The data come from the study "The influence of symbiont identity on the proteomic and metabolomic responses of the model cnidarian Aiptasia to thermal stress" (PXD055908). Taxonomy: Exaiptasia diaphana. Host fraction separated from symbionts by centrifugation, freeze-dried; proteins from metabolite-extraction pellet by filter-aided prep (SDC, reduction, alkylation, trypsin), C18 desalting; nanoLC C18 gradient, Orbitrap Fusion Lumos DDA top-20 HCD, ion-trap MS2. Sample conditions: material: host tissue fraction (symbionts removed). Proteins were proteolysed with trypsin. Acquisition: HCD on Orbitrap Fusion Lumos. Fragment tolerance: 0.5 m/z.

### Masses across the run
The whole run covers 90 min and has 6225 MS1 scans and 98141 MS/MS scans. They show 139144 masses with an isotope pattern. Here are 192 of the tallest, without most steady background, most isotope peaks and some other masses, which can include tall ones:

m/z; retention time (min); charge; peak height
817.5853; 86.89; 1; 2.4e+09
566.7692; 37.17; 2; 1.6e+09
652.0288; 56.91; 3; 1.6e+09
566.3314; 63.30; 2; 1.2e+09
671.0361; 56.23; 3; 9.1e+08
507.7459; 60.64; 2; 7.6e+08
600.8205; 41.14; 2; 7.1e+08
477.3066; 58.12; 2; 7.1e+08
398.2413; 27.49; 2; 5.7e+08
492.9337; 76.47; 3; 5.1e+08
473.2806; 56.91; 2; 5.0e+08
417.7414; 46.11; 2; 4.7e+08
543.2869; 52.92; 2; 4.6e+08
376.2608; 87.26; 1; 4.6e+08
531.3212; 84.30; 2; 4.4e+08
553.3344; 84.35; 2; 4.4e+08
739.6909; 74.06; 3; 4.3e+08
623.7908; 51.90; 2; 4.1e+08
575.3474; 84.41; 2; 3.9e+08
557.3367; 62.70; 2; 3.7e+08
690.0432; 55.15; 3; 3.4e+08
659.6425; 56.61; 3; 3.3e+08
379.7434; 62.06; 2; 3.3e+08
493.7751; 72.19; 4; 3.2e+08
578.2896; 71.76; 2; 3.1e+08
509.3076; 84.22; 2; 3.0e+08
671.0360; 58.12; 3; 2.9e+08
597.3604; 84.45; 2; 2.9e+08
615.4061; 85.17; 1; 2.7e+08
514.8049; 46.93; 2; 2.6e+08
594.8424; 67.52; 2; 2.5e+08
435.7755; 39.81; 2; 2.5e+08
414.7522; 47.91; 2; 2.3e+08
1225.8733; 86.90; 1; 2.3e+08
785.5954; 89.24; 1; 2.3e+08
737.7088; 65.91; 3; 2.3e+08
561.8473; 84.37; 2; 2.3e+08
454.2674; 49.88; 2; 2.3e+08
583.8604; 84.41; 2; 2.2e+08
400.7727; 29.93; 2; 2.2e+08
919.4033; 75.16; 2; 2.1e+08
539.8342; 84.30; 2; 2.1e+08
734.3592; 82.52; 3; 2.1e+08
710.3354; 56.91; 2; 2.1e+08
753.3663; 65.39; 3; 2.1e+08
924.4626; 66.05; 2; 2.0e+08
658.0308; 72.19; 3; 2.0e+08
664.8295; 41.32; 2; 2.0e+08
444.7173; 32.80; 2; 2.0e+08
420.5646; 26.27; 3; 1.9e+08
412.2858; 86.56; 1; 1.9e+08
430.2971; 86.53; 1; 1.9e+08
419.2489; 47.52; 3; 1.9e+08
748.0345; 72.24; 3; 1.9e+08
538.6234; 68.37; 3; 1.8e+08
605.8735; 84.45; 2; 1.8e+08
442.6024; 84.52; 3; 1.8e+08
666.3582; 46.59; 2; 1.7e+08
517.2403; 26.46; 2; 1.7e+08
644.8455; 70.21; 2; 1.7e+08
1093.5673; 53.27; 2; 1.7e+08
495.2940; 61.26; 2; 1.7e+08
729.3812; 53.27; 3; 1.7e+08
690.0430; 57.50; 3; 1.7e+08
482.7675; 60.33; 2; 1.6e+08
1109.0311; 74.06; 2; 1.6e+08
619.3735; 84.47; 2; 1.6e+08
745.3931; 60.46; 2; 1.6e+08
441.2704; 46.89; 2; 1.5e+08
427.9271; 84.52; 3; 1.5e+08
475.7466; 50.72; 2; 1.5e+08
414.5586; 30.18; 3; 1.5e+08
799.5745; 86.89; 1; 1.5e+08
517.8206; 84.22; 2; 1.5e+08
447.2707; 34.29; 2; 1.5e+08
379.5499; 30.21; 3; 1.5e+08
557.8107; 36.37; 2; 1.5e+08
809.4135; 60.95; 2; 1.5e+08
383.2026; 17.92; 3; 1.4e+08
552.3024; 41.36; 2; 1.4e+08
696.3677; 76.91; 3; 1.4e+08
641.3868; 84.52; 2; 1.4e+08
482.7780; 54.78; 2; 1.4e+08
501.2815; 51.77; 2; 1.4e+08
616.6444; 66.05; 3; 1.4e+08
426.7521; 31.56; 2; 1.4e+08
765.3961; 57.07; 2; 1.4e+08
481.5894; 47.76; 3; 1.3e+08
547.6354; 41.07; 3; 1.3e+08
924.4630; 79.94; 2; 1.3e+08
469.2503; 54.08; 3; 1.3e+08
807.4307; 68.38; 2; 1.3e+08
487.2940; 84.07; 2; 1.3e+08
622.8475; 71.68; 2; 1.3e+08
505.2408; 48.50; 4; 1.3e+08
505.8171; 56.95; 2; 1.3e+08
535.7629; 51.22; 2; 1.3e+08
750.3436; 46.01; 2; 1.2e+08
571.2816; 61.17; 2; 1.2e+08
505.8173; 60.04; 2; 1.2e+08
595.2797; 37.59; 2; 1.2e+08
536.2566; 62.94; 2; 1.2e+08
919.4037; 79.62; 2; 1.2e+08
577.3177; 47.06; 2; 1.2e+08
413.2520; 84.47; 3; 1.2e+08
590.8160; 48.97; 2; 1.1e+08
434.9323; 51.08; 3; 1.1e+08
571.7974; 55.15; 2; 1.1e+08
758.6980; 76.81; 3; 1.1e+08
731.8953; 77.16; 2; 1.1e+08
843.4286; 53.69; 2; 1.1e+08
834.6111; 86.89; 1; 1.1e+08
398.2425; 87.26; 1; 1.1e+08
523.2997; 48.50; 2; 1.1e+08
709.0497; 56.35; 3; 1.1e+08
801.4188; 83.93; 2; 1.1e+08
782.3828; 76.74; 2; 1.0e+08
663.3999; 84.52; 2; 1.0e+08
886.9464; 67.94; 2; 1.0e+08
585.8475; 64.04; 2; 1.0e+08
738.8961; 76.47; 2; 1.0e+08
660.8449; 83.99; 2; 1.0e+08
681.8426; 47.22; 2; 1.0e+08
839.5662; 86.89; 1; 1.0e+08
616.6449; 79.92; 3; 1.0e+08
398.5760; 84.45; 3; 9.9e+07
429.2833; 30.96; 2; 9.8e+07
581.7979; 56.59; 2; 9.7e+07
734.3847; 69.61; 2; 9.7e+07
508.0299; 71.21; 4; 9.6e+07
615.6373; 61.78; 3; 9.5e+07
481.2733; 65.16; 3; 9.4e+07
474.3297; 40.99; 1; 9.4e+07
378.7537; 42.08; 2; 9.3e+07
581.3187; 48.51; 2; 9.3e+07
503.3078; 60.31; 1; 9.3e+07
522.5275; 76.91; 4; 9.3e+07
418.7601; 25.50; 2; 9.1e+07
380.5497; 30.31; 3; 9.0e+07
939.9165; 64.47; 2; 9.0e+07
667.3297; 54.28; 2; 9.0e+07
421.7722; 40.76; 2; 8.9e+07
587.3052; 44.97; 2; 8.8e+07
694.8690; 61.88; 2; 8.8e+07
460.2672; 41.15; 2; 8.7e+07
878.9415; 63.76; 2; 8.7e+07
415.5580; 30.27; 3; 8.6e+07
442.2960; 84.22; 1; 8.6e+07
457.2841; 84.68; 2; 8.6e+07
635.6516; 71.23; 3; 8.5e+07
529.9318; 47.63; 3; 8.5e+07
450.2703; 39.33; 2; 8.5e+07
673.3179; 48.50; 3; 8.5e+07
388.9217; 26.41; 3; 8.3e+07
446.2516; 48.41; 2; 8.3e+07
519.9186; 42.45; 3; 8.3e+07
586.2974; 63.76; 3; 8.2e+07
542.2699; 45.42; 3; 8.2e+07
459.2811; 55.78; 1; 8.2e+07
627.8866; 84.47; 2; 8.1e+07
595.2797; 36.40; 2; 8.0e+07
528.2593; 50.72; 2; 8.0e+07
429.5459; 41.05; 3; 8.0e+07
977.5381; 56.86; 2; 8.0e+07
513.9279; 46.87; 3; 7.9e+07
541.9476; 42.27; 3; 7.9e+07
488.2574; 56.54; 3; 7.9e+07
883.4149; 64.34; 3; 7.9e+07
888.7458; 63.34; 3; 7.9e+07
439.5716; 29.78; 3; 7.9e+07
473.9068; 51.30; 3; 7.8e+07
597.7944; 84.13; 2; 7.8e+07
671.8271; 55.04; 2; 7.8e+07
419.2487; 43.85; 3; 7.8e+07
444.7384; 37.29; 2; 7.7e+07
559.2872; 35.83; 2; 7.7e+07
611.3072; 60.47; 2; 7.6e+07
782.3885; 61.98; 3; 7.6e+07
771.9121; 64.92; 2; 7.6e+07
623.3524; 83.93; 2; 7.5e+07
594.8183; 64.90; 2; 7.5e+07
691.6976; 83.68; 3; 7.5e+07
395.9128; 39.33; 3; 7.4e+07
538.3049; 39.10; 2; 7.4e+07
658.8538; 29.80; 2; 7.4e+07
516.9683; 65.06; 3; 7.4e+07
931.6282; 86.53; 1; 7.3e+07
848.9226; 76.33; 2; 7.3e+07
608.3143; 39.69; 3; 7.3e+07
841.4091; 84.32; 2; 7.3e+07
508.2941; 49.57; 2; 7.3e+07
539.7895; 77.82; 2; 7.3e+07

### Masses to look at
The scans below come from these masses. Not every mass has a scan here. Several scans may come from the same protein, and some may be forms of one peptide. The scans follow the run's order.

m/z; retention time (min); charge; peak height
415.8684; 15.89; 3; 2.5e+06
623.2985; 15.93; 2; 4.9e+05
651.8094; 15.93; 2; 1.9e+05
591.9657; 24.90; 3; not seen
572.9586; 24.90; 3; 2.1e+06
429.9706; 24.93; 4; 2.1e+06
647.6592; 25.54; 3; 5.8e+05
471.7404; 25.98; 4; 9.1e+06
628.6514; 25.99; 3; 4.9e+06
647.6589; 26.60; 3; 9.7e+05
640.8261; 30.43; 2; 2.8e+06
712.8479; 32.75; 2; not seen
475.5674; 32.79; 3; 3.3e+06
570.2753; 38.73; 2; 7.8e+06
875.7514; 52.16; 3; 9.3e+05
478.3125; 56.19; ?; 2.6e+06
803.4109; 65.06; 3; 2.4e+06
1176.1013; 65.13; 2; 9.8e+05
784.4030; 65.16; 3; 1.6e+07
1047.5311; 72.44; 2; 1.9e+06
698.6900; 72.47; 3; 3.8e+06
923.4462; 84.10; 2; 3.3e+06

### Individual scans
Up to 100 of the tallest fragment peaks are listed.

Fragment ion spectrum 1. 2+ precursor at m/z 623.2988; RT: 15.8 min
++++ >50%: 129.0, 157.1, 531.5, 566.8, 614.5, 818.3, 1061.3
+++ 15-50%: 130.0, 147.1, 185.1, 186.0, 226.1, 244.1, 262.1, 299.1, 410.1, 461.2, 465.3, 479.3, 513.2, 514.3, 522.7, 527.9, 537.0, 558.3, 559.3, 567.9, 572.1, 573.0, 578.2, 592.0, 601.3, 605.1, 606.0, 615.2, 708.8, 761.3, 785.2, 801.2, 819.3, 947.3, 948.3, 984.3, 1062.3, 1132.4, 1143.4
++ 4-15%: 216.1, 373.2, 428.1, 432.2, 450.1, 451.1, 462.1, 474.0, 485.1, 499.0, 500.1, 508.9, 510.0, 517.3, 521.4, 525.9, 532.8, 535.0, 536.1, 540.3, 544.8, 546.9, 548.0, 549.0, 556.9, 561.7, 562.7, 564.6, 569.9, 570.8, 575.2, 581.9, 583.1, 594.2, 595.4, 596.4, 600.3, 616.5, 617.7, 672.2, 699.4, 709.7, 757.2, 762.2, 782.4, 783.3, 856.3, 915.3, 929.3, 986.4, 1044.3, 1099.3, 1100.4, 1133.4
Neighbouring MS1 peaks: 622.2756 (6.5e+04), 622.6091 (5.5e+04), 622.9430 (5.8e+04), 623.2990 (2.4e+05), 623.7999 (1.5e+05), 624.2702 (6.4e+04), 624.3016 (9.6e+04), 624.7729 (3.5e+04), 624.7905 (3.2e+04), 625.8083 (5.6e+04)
Fragment assignments: 129.0 = y1-H2O | 147.1 = y1 | 157.1 = a2 | 185.1 = b2 | 244.1 = y2-H2O | 262.1 = y2 | 299.1 = b3 | 410.1 = b4-H2O | 428.1 = b4 | 461.2 = y4 | 462.1 = y4 M+1 | 485.1 = b5 | 531.5 = y9 2+ | 566.8 = y10 2+ | 614.5 = parent-H2O 2+ | 761.3 = y6 | 762.2 = y6 M+1 | 785.2 = b7 | 801.2 = y7-NH3 | 818.3 = y7 | 819.3 = y7 M+1 | 856.3 = b8 | 947.3 = y8 | 948.3 = y8 M+1 | 984.3 = b9 | 1061.3 = y9 | 1062.3 = y9 M+1 | 1099.3 = b10 | 1100.4 = b10 M+1 | 1132.4 = y10 | 1133.4 = y10 M+1
Suggested sequence: LANEGHYAQDK 0.99
Source protein: Spectrin beta chain (A0A913X4F3)

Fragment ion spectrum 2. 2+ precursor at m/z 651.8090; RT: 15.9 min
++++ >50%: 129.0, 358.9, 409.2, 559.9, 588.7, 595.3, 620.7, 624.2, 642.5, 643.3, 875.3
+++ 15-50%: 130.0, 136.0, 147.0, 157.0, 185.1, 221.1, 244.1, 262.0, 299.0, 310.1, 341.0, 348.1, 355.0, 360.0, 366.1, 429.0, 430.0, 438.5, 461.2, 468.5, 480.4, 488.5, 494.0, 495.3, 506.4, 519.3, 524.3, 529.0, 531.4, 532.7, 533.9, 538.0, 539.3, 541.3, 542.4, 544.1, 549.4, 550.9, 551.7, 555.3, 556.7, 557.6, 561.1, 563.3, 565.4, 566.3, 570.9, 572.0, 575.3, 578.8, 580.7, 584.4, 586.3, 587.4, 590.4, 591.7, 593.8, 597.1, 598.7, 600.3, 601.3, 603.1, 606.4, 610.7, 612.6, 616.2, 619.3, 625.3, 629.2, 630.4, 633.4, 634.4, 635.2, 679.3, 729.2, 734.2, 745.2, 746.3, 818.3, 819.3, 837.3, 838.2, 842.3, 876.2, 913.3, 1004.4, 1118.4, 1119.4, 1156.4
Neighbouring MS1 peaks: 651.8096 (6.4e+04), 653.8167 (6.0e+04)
Compared with scan 1, the neutral mass is about 57.02 Da heavier. The peaks in common include scan 1's b2, b3, y1, y2 and y4. Shifted by that mass: that scan's b7 to 842.3, b8 to 913.3, b10 to 1156.4, y6 to 818.3, y7 to 875.3.
Fragment assignments: 129.0 = y1-H2O | 136.0 = imm. Y | 147.0 = y1 | 157.0 = a2 | 185.1 = b2 | 262.0 = y2 | 299.0 = b3 | 461.2 = y4 | 559.9 = y9 2+ | 595.3 = y10 2+ | 624.2 = y5 | 625.3 = y5 M+1 | 642.5 = parent-H2O 2+ | 679.3 = b6 | 818.3 = y6 | 842.3 = b7 | 875.3 = y7 | 876.2 = y7 M+1 | 913.3 = b8 | 1004.4 = y8 | 1118.4 = y9 | 1119.4 = y9 M+1 | 1156.4 = b10
Suggested sequence: LANEGH(cam)YAQDK 0.70
Source protein: Spectrin beta chain (A0A913X4F3), if the peptide is right

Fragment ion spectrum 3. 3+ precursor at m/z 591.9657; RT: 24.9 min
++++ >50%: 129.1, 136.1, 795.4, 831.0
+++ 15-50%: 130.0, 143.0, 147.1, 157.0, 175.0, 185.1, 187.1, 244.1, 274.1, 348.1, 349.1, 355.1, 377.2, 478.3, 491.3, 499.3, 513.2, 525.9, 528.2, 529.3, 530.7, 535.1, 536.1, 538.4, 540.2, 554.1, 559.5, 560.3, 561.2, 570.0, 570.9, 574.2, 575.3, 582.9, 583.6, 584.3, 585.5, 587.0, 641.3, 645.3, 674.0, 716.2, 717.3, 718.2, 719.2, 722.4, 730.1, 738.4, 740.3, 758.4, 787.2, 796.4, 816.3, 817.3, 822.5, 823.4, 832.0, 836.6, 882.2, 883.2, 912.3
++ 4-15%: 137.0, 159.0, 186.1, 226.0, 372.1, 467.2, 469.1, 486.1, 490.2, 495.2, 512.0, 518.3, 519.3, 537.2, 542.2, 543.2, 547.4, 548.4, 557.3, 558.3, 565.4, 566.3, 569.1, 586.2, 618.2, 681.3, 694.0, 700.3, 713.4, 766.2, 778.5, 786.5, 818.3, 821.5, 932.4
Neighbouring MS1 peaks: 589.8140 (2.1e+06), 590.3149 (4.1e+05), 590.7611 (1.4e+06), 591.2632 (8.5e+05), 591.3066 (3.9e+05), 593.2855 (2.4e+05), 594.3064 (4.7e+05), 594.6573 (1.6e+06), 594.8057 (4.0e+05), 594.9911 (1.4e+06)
Relative to scan 1, this peptide measures about 528.29 Da heavier. The peaks in common include scan 1's b2 and y1. Moved by the same mass, divided by the ion's charge: that scan's y9 2+ to 795.4 (y13 2+ here), y10 2+ to 831.0 (y14 2+ here).
Fragment assignments: 129.1 = y1-H2O | 136.1 = imm. Y | 147.1 = y1 | 157.0 = a2 | 185.1 = b2 | 377.2 = y3 | 490.2 = y4 | 618.2 = y5 | 645.3 = y10 2+ | 674.0 = y11 2+ | 738.4 = y12 2+ | 795.4 = y13 2+ | 831.0 = y14 2+ | 932.4 = y8
Suggested sequence: LANEGH(cam)YAQDKITEK 0.55; alternatively LANE(cam)GHYAQDKITEK 0.15
Same sequence; the site is what is uncertain.
Source protein: Spectrin beta chain (A0A913X4F3), if the peptide is right

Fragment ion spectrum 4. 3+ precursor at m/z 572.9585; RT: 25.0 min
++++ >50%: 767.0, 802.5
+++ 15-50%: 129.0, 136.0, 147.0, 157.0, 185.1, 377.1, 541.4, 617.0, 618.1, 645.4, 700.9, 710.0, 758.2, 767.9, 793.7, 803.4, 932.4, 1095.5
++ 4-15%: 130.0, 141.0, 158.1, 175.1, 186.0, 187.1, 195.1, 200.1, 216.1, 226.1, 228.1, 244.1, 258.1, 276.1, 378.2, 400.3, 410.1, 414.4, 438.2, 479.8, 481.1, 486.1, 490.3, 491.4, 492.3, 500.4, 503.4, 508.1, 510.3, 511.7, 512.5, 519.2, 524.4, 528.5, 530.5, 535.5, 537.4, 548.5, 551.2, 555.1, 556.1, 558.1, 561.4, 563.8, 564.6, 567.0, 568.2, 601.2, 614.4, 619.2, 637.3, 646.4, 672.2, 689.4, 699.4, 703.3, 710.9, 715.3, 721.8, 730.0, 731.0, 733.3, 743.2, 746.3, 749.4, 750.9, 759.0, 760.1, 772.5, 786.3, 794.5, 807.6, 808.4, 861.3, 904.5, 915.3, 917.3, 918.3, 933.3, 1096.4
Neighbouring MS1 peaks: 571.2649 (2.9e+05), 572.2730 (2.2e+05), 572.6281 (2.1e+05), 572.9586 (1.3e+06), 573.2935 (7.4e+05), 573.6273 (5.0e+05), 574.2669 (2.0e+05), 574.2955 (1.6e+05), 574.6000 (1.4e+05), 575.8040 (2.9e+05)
Against scan 1, this peptide measures about 471.27 Da heavier. Shared peaks include scan 1's b2 and y1. Moved by the same mass, divided by the ion's charge: that scan's y2 to 733.3 (y6 here), y4 to 932.4 (y8 here), y9 2+ to 767.0 (y13 2+ here), y10 2+ to 802.5 (y14 2+ here).
Fragment assignments: 129.0 = y1-H2O | 136.0 = imm. Y | 147.0 = y1 | 157.0 = a2 | 185.1 = b2 | 258.1 = y2-H2O | 276.1 = y2 | 377.1 = y3 | 378.2 = y3 M+1 | 490.3 = y4 | 535.5 = y14 3+ | 614.4 = b11 2+ | 617.0 = y10 2+ | 645.4 = y11 2+ | 700.9 = y12-H2O 2+ | 710.0 = y12 2+ | 715.3 = y6-H2O | 721.8 = b13 2+ | 733.3 = y6 | 767.0 = y13 2+ | 802.5 = y14 2+ | 861.3 = y7 | 932.4 = y8 | 933.3 = y8 M+1 | 1095.5 = y9 | 1096.4 = y9 M+1
Suggested sequence: LANEGHYAQDKITEK 0.99
Source protein: Spectrin beta chain (A0A913X4F3)

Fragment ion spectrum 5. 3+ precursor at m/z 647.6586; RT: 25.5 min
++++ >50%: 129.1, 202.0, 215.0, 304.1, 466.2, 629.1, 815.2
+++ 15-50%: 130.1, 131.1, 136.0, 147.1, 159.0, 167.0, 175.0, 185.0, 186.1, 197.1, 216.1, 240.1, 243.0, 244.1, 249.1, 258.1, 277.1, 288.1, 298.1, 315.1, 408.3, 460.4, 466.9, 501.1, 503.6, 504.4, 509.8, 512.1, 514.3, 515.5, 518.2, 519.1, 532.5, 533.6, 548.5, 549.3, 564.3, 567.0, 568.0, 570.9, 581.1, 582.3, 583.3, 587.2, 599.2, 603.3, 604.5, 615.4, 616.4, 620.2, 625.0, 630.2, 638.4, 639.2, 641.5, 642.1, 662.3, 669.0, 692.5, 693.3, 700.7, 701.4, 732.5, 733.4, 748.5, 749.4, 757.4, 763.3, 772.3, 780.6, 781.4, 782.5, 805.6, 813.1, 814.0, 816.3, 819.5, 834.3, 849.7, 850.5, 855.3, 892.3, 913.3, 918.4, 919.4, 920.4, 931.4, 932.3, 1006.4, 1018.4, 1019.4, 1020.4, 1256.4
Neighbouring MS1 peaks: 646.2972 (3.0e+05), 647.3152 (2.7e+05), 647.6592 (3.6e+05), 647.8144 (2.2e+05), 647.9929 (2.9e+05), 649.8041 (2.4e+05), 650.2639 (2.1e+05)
Fragment assignments: 175.0 = y1 | 215.0 = a2 | 243.0 = b2 | 304.1 = y2 | 408.3 = y6 2+ | 514.3 = y4-H2O | 629.1 = y10 2+ | 757.4 = y12 2+ | 819.5 = b14 2+ | 849.7 = y14 2+ | 1256.4 = y10
Suggested sequence: EIANEKPESKPE(cam)IDER 0.65; alternatively EIANEKPESKPEID(cam)ER 0.05
Same sequence; the site is what is uncertain.
Source protein: Spectrin beta chain (A0A913X4F3), if the peptide is right

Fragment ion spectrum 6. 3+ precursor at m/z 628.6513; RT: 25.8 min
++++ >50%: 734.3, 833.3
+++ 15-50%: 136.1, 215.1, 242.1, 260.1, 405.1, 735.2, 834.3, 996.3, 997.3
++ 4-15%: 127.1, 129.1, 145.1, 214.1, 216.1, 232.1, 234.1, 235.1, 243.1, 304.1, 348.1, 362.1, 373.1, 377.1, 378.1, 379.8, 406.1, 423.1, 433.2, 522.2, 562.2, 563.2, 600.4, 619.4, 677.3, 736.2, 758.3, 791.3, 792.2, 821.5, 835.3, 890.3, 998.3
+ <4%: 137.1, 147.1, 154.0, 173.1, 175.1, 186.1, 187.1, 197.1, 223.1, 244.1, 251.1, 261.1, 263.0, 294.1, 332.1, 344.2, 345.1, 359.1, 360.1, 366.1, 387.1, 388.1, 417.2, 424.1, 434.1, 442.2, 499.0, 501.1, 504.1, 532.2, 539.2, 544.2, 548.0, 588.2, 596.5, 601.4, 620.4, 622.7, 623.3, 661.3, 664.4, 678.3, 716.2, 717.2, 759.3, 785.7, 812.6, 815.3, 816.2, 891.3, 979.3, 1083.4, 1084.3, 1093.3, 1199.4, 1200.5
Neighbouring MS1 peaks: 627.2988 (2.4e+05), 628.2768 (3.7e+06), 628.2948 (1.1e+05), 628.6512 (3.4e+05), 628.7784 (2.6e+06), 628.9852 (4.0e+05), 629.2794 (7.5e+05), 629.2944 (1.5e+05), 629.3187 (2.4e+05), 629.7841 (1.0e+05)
Fragment assignments: 175.1 = y1 | 215.1 = a2 | 304.1 = y2 | 532.2 = y4 | 539.2 = b5-H2O | 600.4 = y10 2+ | 661.3 = y5 | 664.4 = y11 2+ | 677.3 = b12 2+ | 758.3 = y6 | 759.3 = y6 M+1 | 791.3 = b14 2+ | 821.5 = y14 2+
Suggested sequence: EIANEKPESKPEIDER 0.90
Source protein: Spectrin beta chain (A0A913X4F3)

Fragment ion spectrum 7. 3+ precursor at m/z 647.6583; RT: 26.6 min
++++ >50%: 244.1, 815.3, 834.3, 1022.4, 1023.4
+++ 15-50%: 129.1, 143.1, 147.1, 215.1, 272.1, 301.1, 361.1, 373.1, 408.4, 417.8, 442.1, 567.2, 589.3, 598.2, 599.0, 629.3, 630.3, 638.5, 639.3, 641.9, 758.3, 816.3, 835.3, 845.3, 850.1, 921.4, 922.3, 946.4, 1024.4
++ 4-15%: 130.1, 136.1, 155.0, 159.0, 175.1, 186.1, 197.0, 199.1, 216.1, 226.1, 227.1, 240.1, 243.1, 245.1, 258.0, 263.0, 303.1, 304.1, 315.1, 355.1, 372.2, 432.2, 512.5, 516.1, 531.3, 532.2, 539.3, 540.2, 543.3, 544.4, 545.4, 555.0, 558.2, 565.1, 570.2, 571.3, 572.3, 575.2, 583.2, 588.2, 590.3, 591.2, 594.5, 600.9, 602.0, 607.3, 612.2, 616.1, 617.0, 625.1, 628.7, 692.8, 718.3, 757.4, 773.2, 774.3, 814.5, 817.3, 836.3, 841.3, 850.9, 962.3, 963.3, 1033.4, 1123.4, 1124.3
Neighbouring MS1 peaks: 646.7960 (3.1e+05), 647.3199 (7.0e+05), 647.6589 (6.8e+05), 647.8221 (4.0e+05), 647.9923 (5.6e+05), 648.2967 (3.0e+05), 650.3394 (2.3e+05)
Fragment assignments: 175.1 = y1 | 215.1 = a2 | 243.1 = b2 | 361.1 = y2 | 516.1 = y8 2+ | 539.3 = b5-H2O | 555.0 = b10-H2O 2+ | 589.3 = y4 | 628.7 = y10 2+ | 641.9 = parent-H2O 3+ | 692.8 = y11 2+ | 718.3 = y5 | 757.4 = y12 2+ | 814.5 = y13 2+ | 815.3 = y6 | 816.3 = y6 M+1 | 850.1 = y14 2+
Suggested sequence: EIANEKPESKPEIDE(cam)R 0.35; alternatively EIANEKPESKPEID(cam)ER 0.35
Same sequence; the site is what is uncertain.
Source protein: Spectrin beta chain (A0A913X4F3), if the peptide is right

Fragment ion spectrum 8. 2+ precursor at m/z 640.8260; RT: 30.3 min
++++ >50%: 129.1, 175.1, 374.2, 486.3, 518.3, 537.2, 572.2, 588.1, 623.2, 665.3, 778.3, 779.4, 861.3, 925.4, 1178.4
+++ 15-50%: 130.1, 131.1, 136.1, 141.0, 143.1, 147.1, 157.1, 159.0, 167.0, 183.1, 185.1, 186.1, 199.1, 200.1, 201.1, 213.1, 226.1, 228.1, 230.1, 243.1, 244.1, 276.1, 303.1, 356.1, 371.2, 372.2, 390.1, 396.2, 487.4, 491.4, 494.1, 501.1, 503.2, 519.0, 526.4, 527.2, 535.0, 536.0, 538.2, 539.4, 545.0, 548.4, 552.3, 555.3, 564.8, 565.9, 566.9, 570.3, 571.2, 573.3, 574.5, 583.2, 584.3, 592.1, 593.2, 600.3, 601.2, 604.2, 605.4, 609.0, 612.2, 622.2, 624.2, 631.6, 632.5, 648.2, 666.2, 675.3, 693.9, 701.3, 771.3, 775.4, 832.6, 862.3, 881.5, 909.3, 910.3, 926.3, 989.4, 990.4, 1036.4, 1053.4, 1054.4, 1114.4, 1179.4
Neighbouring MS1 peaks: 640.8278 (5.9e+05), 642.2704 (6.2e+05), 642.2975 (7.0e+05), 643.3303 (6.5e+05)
Fragment assignments: 136.1 = imm. Y | 157.1 = y1-H2O | 175.1 = y1 | 228.1 = b2 | 303.1 = y2 | 356.1 = b3 | 374.2 = y3 | 503.2 = b4 | 537.2 = y4 | 538.2 = y4 M+1 | 584.3 = y9 2+ | 631.6 = parent-H2O 2+ | 648.2 = y5-NH3 | 665.3 = y5 | 666.2 = y5 M+1 | 778.3 = y6 | 779.4 = y6 M+1 | 925.4 = y7 | 926.3 = y7 M+1 | 1053.4 = y8 | 1054.4 = y8 M+1
Suggested sequence: INQM(ox)IQYAQR 0.99
Source protein: Spectrin beta chain (A0A913X4F3)

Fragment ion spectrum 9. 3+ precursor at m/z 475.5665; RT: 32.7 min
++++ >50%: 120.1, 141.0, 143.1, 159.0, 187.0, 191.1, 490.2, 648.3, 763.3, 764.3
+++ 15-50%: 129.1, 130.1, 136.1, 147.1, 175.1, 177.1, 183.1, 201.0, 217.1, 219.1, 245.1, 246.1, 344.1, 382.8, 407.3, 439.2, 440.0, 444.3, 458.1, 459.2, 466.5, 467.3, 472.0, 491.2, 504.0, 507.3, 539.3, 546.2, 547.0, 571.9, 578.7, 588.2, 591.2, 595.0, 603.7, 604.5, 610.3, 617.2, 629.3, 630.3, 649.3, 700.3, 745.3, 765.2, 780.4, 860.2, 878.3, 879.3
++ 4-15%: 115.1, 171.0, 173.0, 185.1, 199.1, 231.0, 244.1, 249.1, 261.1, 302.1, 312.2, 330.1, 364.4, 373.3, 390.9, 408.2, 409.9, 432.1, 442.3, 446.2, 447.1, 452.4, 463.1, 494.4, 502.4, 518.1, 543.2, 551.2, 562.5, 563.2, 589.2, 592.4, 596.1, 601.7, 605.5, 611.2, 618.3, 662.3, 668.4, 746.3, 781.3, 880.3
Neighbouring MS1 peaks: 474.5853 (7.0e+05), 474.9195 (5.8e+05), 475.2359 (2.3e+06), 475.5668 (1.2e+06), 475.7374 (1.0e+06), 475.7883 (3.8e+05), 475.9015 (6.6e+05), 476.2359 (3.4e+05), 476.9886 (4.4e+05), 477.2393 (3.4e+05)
Fragment assignments: 120.1 = imm. F | 175.1 = y1 | 191.1 = a2 | 219.1 = b2 | 382.8 = y6 2+ | 432.1 = y3 | 439.2 = y7 2+ | 504.0 = y8 2+ | 539.3 = y9 2+ | 546.2 = y4 | 603.7 = y10 2+ | 617.2 = y5 | 618.3 = y5 M+1
Suggested sequence: AFEAELM(ox)ANKER 0.99
Source protein: Spectrin beta chain (A0A913X4F3)

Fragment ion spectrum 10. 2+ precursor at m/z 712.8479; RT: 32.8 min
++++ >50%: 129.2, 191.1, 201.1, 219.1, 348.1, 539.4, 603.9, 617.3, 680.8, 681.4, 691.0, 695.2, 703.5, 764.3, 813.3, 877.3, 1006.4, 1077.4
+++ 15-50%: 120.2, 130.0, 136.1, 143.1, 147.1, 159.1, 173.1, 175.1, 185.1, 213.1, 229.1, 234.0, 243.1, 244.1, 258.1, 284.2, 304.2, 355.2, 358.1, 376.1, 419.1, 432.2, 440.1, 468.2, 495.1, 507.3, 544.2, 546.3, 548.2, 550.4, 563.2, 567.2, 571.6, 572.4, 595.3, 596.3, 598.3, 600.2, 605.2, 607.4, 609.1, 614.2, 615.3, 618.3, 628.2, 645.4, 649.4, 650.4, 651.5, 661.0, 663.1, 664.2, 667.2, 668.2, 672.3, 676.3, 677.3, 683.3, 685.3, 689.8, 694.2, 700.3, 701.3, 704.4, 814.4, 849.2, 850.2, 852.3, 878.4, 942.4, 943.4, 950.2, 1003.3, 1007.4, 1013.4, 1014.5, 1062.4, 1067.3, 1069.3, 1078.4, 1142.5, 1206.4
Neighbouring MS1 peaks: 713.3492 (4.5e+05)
Same neutral mass as scan 9, at another charge and at about the same time. Shared peaks include scan 9's b2, y1, y3, y4, y5, y9 2+ and y10 2+.
Fragment assignments: 120.2 = imm. F | 175.1 = y1 | 191.1 = a2 | 219.1 = b2 | 304.2 = y2 | 348.1 = b3 | 419.1 = b4 | 432.2 = y3 | 539.4 = y9 2+ | 546.3 = y4 | 548.2 = b5 | 603.9 = y10 2+ | 617.3 = y5 | 677.3 = y11 2+ | 703.5 = parent-H2O 2+ | 764.3 = y6 | 877.3 = y7 | 878.4 = y7 M+1 | 1006.4 = y8 | 1007.4 = y8 M+1 | 1077.4 = y9 | 1078.4 = y9 M+1 | 1206.4 = y10
Suggested sequence: AFEAELM(ox)ANKER 0.99
Source protein: Spectrin beta chain (A0A913X4F3)

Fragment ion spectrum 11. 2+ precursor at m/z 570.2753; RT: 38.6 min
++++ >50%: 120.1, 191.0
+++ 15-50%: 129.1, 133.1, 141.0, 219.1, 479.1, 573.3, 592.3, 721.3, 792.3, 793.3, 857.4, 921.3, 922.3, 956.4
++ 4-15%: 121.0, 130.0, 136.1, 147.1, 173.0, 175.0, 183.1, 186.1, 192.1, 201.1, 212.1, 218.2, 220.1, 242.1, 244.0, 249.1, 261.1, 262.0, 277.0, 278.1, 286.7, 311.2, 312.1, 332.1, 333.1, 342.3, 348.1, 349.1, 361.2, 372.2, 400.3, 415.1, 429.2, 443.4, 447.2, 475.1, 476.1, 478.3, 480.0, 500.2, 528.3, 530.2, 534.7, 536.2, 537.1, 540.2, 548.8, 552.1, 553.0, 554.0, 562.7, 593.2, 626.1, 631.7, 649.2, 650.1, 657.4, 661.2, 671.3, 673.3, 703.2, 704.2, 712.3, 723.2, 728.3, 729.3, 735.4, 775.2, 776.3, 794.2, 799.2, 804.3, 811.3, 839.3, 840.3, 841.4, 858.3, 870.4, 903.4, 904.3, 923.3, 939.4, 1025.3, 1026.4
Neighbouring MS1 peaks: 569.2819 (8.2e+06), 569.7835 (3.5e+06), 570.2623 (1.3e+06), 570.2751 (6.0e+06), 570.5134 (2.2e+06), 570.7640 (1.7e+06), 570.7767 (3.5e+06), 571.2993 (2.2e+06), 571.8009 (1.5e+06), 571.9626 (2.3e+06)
Against scan 9, this peptide measures about 285.14 Da lighter. The peaks in common include that scan's b2. Moved by the same mass, divided by the ion's charge: that scan's y3 to 147.1 (y1 here), y4 to 261.1 (y2 here), y5 to 332.1 (y3 here), y8 2+ to 361.2 (y6 2+ here).
Fragment assignments: 120.1 = imm. F | 129.1 = y1-H2O | 147.1 = y1 | 191.0 = a2 | 201.1 = b2-H2O | 219.1 = b2 | 261.1 = y2 | 332.1 = y3 | 348.1 = b3 | 361.2 = y6 2+ | 479.1 = y4 | 480.0 = y4 M+1 | 530.2 = b5-H2O | 534.7 = y9 2+ | 592.3 = y5 | 593.2 = y5 M+1 | 661.2 = b6 | 721.3 = y6 | 792.3 = y7 | 793.3 = y7 M+1 | 903.4 = y8-H2O | 921.3 = y8 | 922.3 = y8 M+1
Suggested sequence: AFEAELM(ox)ANK 0.99
Source protein: Spectrin beta chain (A0A913X4F3)

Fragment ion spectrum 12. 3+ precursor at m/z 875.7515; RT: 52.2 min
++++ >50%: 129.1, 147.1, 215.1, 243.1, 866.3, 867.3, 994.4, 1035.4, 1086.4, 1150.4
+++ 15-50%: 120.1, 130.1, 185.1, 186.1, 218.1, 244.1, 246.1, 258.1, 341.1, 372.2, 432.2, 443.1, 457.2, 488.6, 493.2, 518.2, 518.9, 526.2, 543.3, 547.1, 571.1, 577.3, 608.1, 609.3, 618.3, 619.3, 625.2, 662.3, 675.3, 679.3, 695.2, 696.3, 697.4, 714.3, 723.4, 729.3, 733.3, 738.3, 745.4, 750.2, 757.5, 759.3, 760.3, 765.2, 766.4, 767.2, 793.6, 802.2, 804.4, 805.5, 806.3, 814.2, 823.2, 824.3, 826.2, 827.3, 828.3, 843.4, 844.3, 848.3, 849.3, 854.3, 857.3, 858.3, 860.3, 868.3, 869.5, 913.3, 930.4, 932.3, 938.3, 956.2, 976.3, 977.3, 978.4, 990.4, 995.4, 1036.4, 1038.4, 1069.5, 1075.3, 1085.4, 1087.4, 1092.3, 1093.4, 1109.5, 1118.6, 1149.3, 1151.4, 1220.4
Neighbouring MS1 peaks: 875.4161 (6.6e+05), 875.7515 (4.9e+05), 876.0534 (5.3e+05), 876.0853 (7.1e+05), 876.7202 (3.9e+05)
Fragment assignments: 120.1 = imm. F | 147.1 = y1 | 215.1 = a2 | 243.1 = b2 | 246.1 = y2 | 372.2 = b3 | 432.2 = y3 | 443.1 = b4 | 571.1 = b5 | 618.3 = y5 | 738.3 = b12 2+ | 765.2 = y6 | 766.4 = b13 2+ | 827.3 = b7 | 848.3 = y7-H2O | 849.3 = y7-NH3 | 866.3 = y7 | 930.4 = b16 2+ | 994.4 = y8 | 995.4 = y8 M+1 | 1085.4 = b9 | 1093.4 = y9 | 1150.4 = y10 | 1151.4 = y10 M+1
Suggested sequence: LEEAQKQEEFNQGVQTM(ox)GEWVK at M+1 0.99
Source protein: Spectrin beta chain (A0A913X4F3)

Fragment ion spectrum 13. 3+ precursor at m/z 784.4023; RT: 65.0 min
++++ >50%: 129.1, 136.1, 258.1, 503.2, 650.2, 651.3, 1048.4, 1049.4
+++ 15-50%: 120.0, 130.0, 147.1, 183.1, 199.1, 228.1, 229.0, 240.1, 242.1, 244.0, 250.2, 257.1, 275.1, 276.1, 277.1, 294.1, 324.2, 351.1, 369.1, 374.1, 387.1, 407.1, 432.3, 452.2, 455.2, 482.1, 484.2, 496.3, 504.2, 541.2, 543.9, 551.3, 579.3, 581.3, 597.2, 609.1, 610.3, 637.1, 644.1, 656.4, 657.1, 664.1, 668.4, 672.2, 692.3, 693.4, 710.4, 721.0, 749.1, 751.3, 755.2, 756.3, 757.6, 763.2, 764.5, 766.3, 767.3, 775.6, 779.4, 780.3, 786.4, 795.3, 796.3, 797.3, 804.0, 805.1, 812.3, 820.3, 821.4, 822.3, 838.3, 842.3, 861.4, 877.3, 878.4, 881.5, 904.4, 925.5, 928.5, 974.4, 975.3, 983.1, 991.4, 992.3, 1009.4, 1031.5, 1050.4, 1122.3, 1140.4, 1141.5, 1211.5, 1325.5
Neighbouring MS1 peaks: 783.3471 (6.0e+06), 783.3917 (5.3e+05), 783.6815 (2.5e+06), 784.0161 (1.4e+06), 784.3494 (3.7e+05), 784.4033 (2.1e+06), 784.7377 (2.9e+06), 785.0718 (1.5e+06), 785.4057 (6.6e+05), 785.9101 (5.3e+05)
Fragment assignments: 120.0 = imm. F | 129.1 = y1-H2O | 136.1 = imm. Y | 147.1 = y1 | 240.1 = b2-H2O | 257.1 = y2-H2O | 258.1 = b2 | 275.1 = y2 | 374.1 = y3 | 387.1 = b3 | 484.2 = b4 | 496.3 = y8 2+ | 503.2 = y4 | 504.2 = y4 M+1 | 579.3 = b5-H2O | 597.2 = b5 | 650.2 = y5 | 692.3 = b6-H2O | 693.4 = b6-H2O M+1 | 710.4 = b6 | 757.6 = y13 2+ | 763.2 = y6 | 795.3 = b14 2+ | 820.3 = b7-H2O | 838.3 = b7 | 842.3 = b15-H2O 2+ | 877.3 = y7 | 878.4 = y7 M+1 | 983.1 = y17 2+ | 991.4 = y8 | 992.3 = y8 M+1 | 1031.5 = y9-NH3 | 1048.4 = y9 | 1049.4 = y9 M+1 | 1140.4 = b10 | 1141.5 = b10 M+1 | 1211.5 = y10 | 1325.5 = y11
Suggested sequence: EKEPLLQSTNYGNNLFEVQK 0.99
Source protein: Spectrin beta chain (A0A913X4F3)

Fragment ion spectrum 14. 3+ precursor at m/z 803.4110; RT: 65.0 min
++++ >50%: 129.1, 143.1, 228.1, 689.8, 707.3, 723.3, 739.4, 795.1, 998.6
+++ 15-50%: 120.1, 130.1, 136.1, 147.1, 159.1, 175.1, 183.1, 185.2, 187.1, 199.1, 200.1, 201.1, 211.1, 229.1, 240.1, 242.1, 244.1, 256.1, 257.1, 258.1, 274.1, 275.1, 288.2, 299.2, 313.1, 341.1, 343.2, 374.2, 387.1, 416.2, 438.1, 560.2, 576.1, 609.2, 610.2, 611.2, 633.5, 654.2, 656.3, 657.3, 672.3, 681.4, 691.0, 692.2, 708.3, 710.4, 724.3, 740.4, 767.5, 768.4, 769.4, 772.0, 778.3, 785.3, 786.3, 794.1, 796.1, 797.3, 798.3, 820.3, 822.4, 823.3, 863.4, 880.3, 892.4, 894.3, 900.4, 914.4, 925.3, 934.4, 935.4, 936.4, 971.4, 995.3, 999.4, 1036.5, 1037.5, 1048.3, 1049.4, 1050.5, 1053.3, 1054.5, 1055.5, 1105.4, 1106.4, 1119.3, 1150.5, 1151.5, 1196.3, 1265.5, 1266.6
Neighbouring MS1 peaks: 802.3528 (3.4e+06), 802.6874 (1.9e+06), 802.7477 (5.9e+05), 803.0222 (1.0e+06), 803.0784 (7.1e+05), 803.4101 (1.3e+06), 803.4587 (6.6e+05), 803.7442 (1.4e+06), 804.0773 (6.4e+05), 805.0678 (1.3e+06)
Against scan 13, the neutral mass is about 57.03 Da heavier. The peaks in common include that scan's b2, b3, b6, b14 2+, y1, y2 and y3. Shifted by that mass: scan 13's y4 to 560.2, y5 to 707.3, y6 to 820.3, y7 to 934.4, y8 to 1048.3.
Fragment assignments: 120.1 = imm. F | 129.1 = y1-H2O | 136.1 = imm. Y | 147.1 = y1 | 240.1 = b2-H2O | 258.1 = b2 | 275.1 = y2 | 299.2 = b5 2+ | 374.2 = y3 | 387.1 = b3 | 560.2 = y4 | 707.3 = y5 | 708.3 = y5 M+1 | 710.4 = b6 | 795.1 = b14 2+ | 820.3 = y6 | 925.3 = b8 or b16 2+ | 934.4 = y7 | 1048.3 = y8 | 1105.4 = y9 | 1106.4 = y9 M+1
Suggested sequence: EKEPLLQSTNYGNNLFE(cam)VQK 0.90
Source protein: Spectrin beta chain (A0A913X4F3)

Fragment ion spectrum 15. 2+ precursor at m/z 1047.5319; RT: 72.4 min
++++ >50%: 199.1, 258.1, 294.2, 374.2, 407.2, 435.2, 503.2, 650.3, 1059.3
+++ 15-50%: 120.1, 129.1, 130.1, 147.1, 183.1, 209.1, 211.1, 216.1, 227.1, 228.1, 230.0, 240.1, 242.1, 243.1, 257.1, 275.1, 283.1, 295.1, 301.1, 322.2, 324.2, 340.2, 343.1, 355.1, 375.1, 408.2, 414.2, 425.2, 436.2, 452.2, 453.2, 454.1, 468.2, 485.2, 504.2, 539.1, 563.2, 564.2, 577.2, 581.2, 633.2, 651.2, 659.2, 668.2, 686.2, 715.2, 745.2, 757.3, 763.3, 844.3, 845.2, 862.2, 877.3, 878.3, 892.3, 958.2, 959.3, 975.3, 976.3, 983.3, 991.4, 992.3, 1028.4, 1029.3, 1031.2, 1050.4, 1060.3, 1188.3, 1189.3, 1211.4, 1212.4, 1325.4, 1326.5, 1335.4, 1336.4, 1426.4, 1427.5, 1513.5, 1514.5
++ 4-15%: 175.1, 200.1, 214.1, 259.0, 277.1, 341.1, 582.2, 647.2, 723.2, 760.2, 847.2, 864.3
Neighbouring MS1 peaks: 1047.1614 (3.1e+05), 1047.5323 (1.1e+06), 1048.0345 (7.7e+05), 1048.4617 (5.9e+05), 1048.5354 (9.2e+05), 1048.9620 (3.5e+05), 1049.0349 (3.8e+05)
Compared with scan 13, this peptide measures about 257.14 Da lighter. Recurring here: that scan's y3, y4, y5, y6, y7, y8, y10 and y13 2+. Moved by the same mass: scan 13's b4 to 227.1 (b2 here), b5 to 340.2 (b3 here), b7 to 581.2 (b5 here).
Fragment assignments: 120.1 = imm. F | 129.1 = y1-H2O | 147.1 = y1 | 199.1 = a2 | 209.1 = b2-H2O | 227.1 = b2 | 257.1 = y2-H2O | 258.1 = y2-NH3 | 275.1 = y2 | 322.2 = b3-H2O | 340.2 = b3 | 374.2 = y3 | 375.1 = y3 M+1 | 425.2 = a4 | 435.2 = b4-H2O | 436.2 = b4-H2O M+1 | 485.2 = y4-H2O | 503.2 = y4 | 504.2 = y4 M+1 | 563.2 = b5-H2O | 581.2 = b5 | 650.3 = y5 | 651.2 = y5 M+1 | 668.2 = b6 | 757.3 = y13 2+ | 763.3 = y6 | 877.3 = y7 | 991.4 = y8 | 1028.4 = b9-H2O | 1211.4 = y10 | 1212.4 = y10 M+1 | 1427.5 = b13-NH3
Suggested sequence: EPLLQSTNYGNNLFEVQK 0.99
Source protein: Spectrin beta chain (A0A913X4F3)

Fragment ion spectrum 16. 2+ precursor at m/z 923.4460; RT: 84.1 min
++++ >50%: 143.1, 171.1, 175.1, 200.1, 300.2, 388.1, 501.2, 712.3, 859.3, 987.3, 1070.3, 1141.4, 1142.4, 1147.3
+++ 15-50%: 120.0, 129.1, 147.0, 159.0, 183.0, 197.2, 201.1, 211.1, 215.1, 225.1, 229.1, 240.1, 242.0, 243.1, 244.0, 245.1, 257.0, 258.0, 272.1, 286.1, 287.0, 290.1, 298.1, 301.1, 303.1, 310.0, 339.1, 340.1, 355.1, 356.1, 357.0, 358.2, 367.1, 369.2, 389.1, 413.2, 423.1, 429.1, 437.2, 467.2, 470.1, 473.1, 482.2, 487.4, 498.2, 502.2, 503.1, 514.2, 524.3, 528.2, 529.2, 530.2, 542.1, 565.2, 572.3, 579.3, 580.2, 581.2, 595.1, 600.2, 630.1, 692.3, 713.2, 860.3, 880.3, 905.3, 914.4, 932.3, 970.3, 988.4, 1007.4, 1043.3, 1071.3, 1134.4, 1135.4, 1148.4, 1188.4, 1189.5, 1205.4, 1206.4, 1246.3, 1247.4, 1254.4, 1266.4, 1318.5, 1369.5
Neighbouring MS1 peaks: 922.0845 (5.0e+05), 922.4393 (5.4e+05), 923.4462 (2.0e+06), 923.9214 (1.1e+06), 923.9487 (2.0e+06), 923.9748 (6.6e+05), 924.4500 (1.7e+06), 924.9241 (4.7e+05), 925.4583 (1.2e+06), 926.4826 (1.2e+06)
Fragment assignments: 120.0 = imm. F | 143.1 = a2 | 171.1 = b2 | 175.1 = y1 | 272.1 = a3 or y2-H2O | 290.1 = y2 | 300.2 = b3 | 413.2 = b4 | 437.2 = y3 | 528.2 = b5 | 565.2 = y4 | 712.3 = y5 or b7 | 859.3 = y6 or b8 | 914.4 = parent-H2O 2+ | 970.3 = b9-NH3 or y7-NH3 | 987.3 = y7 | 988.4 = y7 M+1 | 1134.4 = y8 | 1135.4 = y8 M+1 | 1188.4 = y9-NH3 | 1205.4 = y9 | 1206.4 = y9 M+1 | 1318.5 = y10
Suggested sequence: AVELDLAM(ox)QFFQFDR 0.99
Source protein: Spectrin beta chain (A0A913X4F3)

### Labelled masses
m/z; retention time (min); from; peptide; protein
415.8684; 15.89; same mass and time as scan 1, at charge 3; LANEGHYAQDK; Spectrin beta chain (A0A913X4F3)
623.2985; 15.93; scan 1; LANEGHYAQDK; Spectrin beta chain (A0A913X4F3)
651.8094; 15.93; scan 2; LANEGH(cam)YAQDK (uncertain); Spectrin beta chain (A0A913X4F3), if the peptide is right
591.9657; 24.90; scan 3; LANEGH(cam)YAQDKITEK (uncertain); Spectrin beta chain (A0A913X4F3), if the peptide is right
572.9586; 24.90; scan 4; LANEGHYAQDKITEK; Spectrin beta chain (A0A913X4F3)
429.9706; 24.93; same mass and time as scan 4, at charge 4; LANEGHYAQDKITEK; Spectrin beta chain (A0A913X4F3)
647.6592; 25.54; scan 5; EIANEKPESKPE(cam)IDER (uncertain); Spectrin beta chain (A0A913X4F3), if the peptide is right
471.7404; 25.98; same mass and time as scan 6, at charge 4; EIANEKPESKPEIDER; Spectrin beta chain (A0A913X4F3)
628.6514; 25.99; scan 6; EIANEKPESKPEIDER; Spectrin beta chain (A0A913X4F3)
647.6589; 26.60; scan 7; EIANEKPESKPEIDE(cam)R (only a guess); Spectrin beta chain (A0A913X4F3), if the peptide is right
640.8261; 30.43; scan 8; INQM(ox)IQYAQR; Spectrin beta chain (A0A913X4F3)
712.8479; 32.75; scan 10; AFEAELM(ox)ANKER; Spectrin beta chain (A0A913X4F3)
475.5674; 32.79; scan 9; AFEAELM(ox)ANKER; Spectrin beta chain (A0A913X4F3)
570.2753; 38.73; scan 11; AFEAELM(ox)ANK; Spectrin beta chain (A0A913X4F3)
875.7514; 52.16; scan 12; LEEAQKQEEFNQGVQTM(ox)GEWVK at M+1; Spectrin beta chain (A0A913X4F3)
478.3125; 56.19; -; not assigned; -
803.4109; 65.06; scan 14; EKEPLLQSTNYGNNLFE(cam)VQK; Spectrin beta chain (A0A913X4F3)
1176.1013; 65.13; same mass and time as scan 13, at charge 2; EKEPLLQSTNYGNNLFEVQK; Spectrin beta chain (A0A913X4F3)
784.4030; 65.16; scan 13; EKEPLLQSTNYGNNLFEVQK; Spectrin beta chain (A0A913X4F3)
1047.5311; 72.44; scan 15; EPLLQSTNYGNNLFEVQK; Spectrin beta chain (A0A913X4F3)
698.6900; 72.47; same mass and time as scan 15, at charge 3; EPLLQSTNYGNNLFEVQK; Spectrin beta chain (A0A913X4F3)
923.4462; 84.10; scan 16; AVELDLAM(ox)QFFQFDR; Spectrin beta chain (A0A913X4F3)

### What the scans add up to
- Scans 1, 4, 6, 8, 9, 10, 11, 12, 13, 14, 15 and 16: 10 peptides of Spectrin beta chain (A0A913X4F3). These scans cover residues 1270-1294, 1363-1374, 1384-1399, 1421-1442, 1524-1538 and 1549-1568 of its 2353 residues. Scans 2, 3, 5 and 7 may belong here too.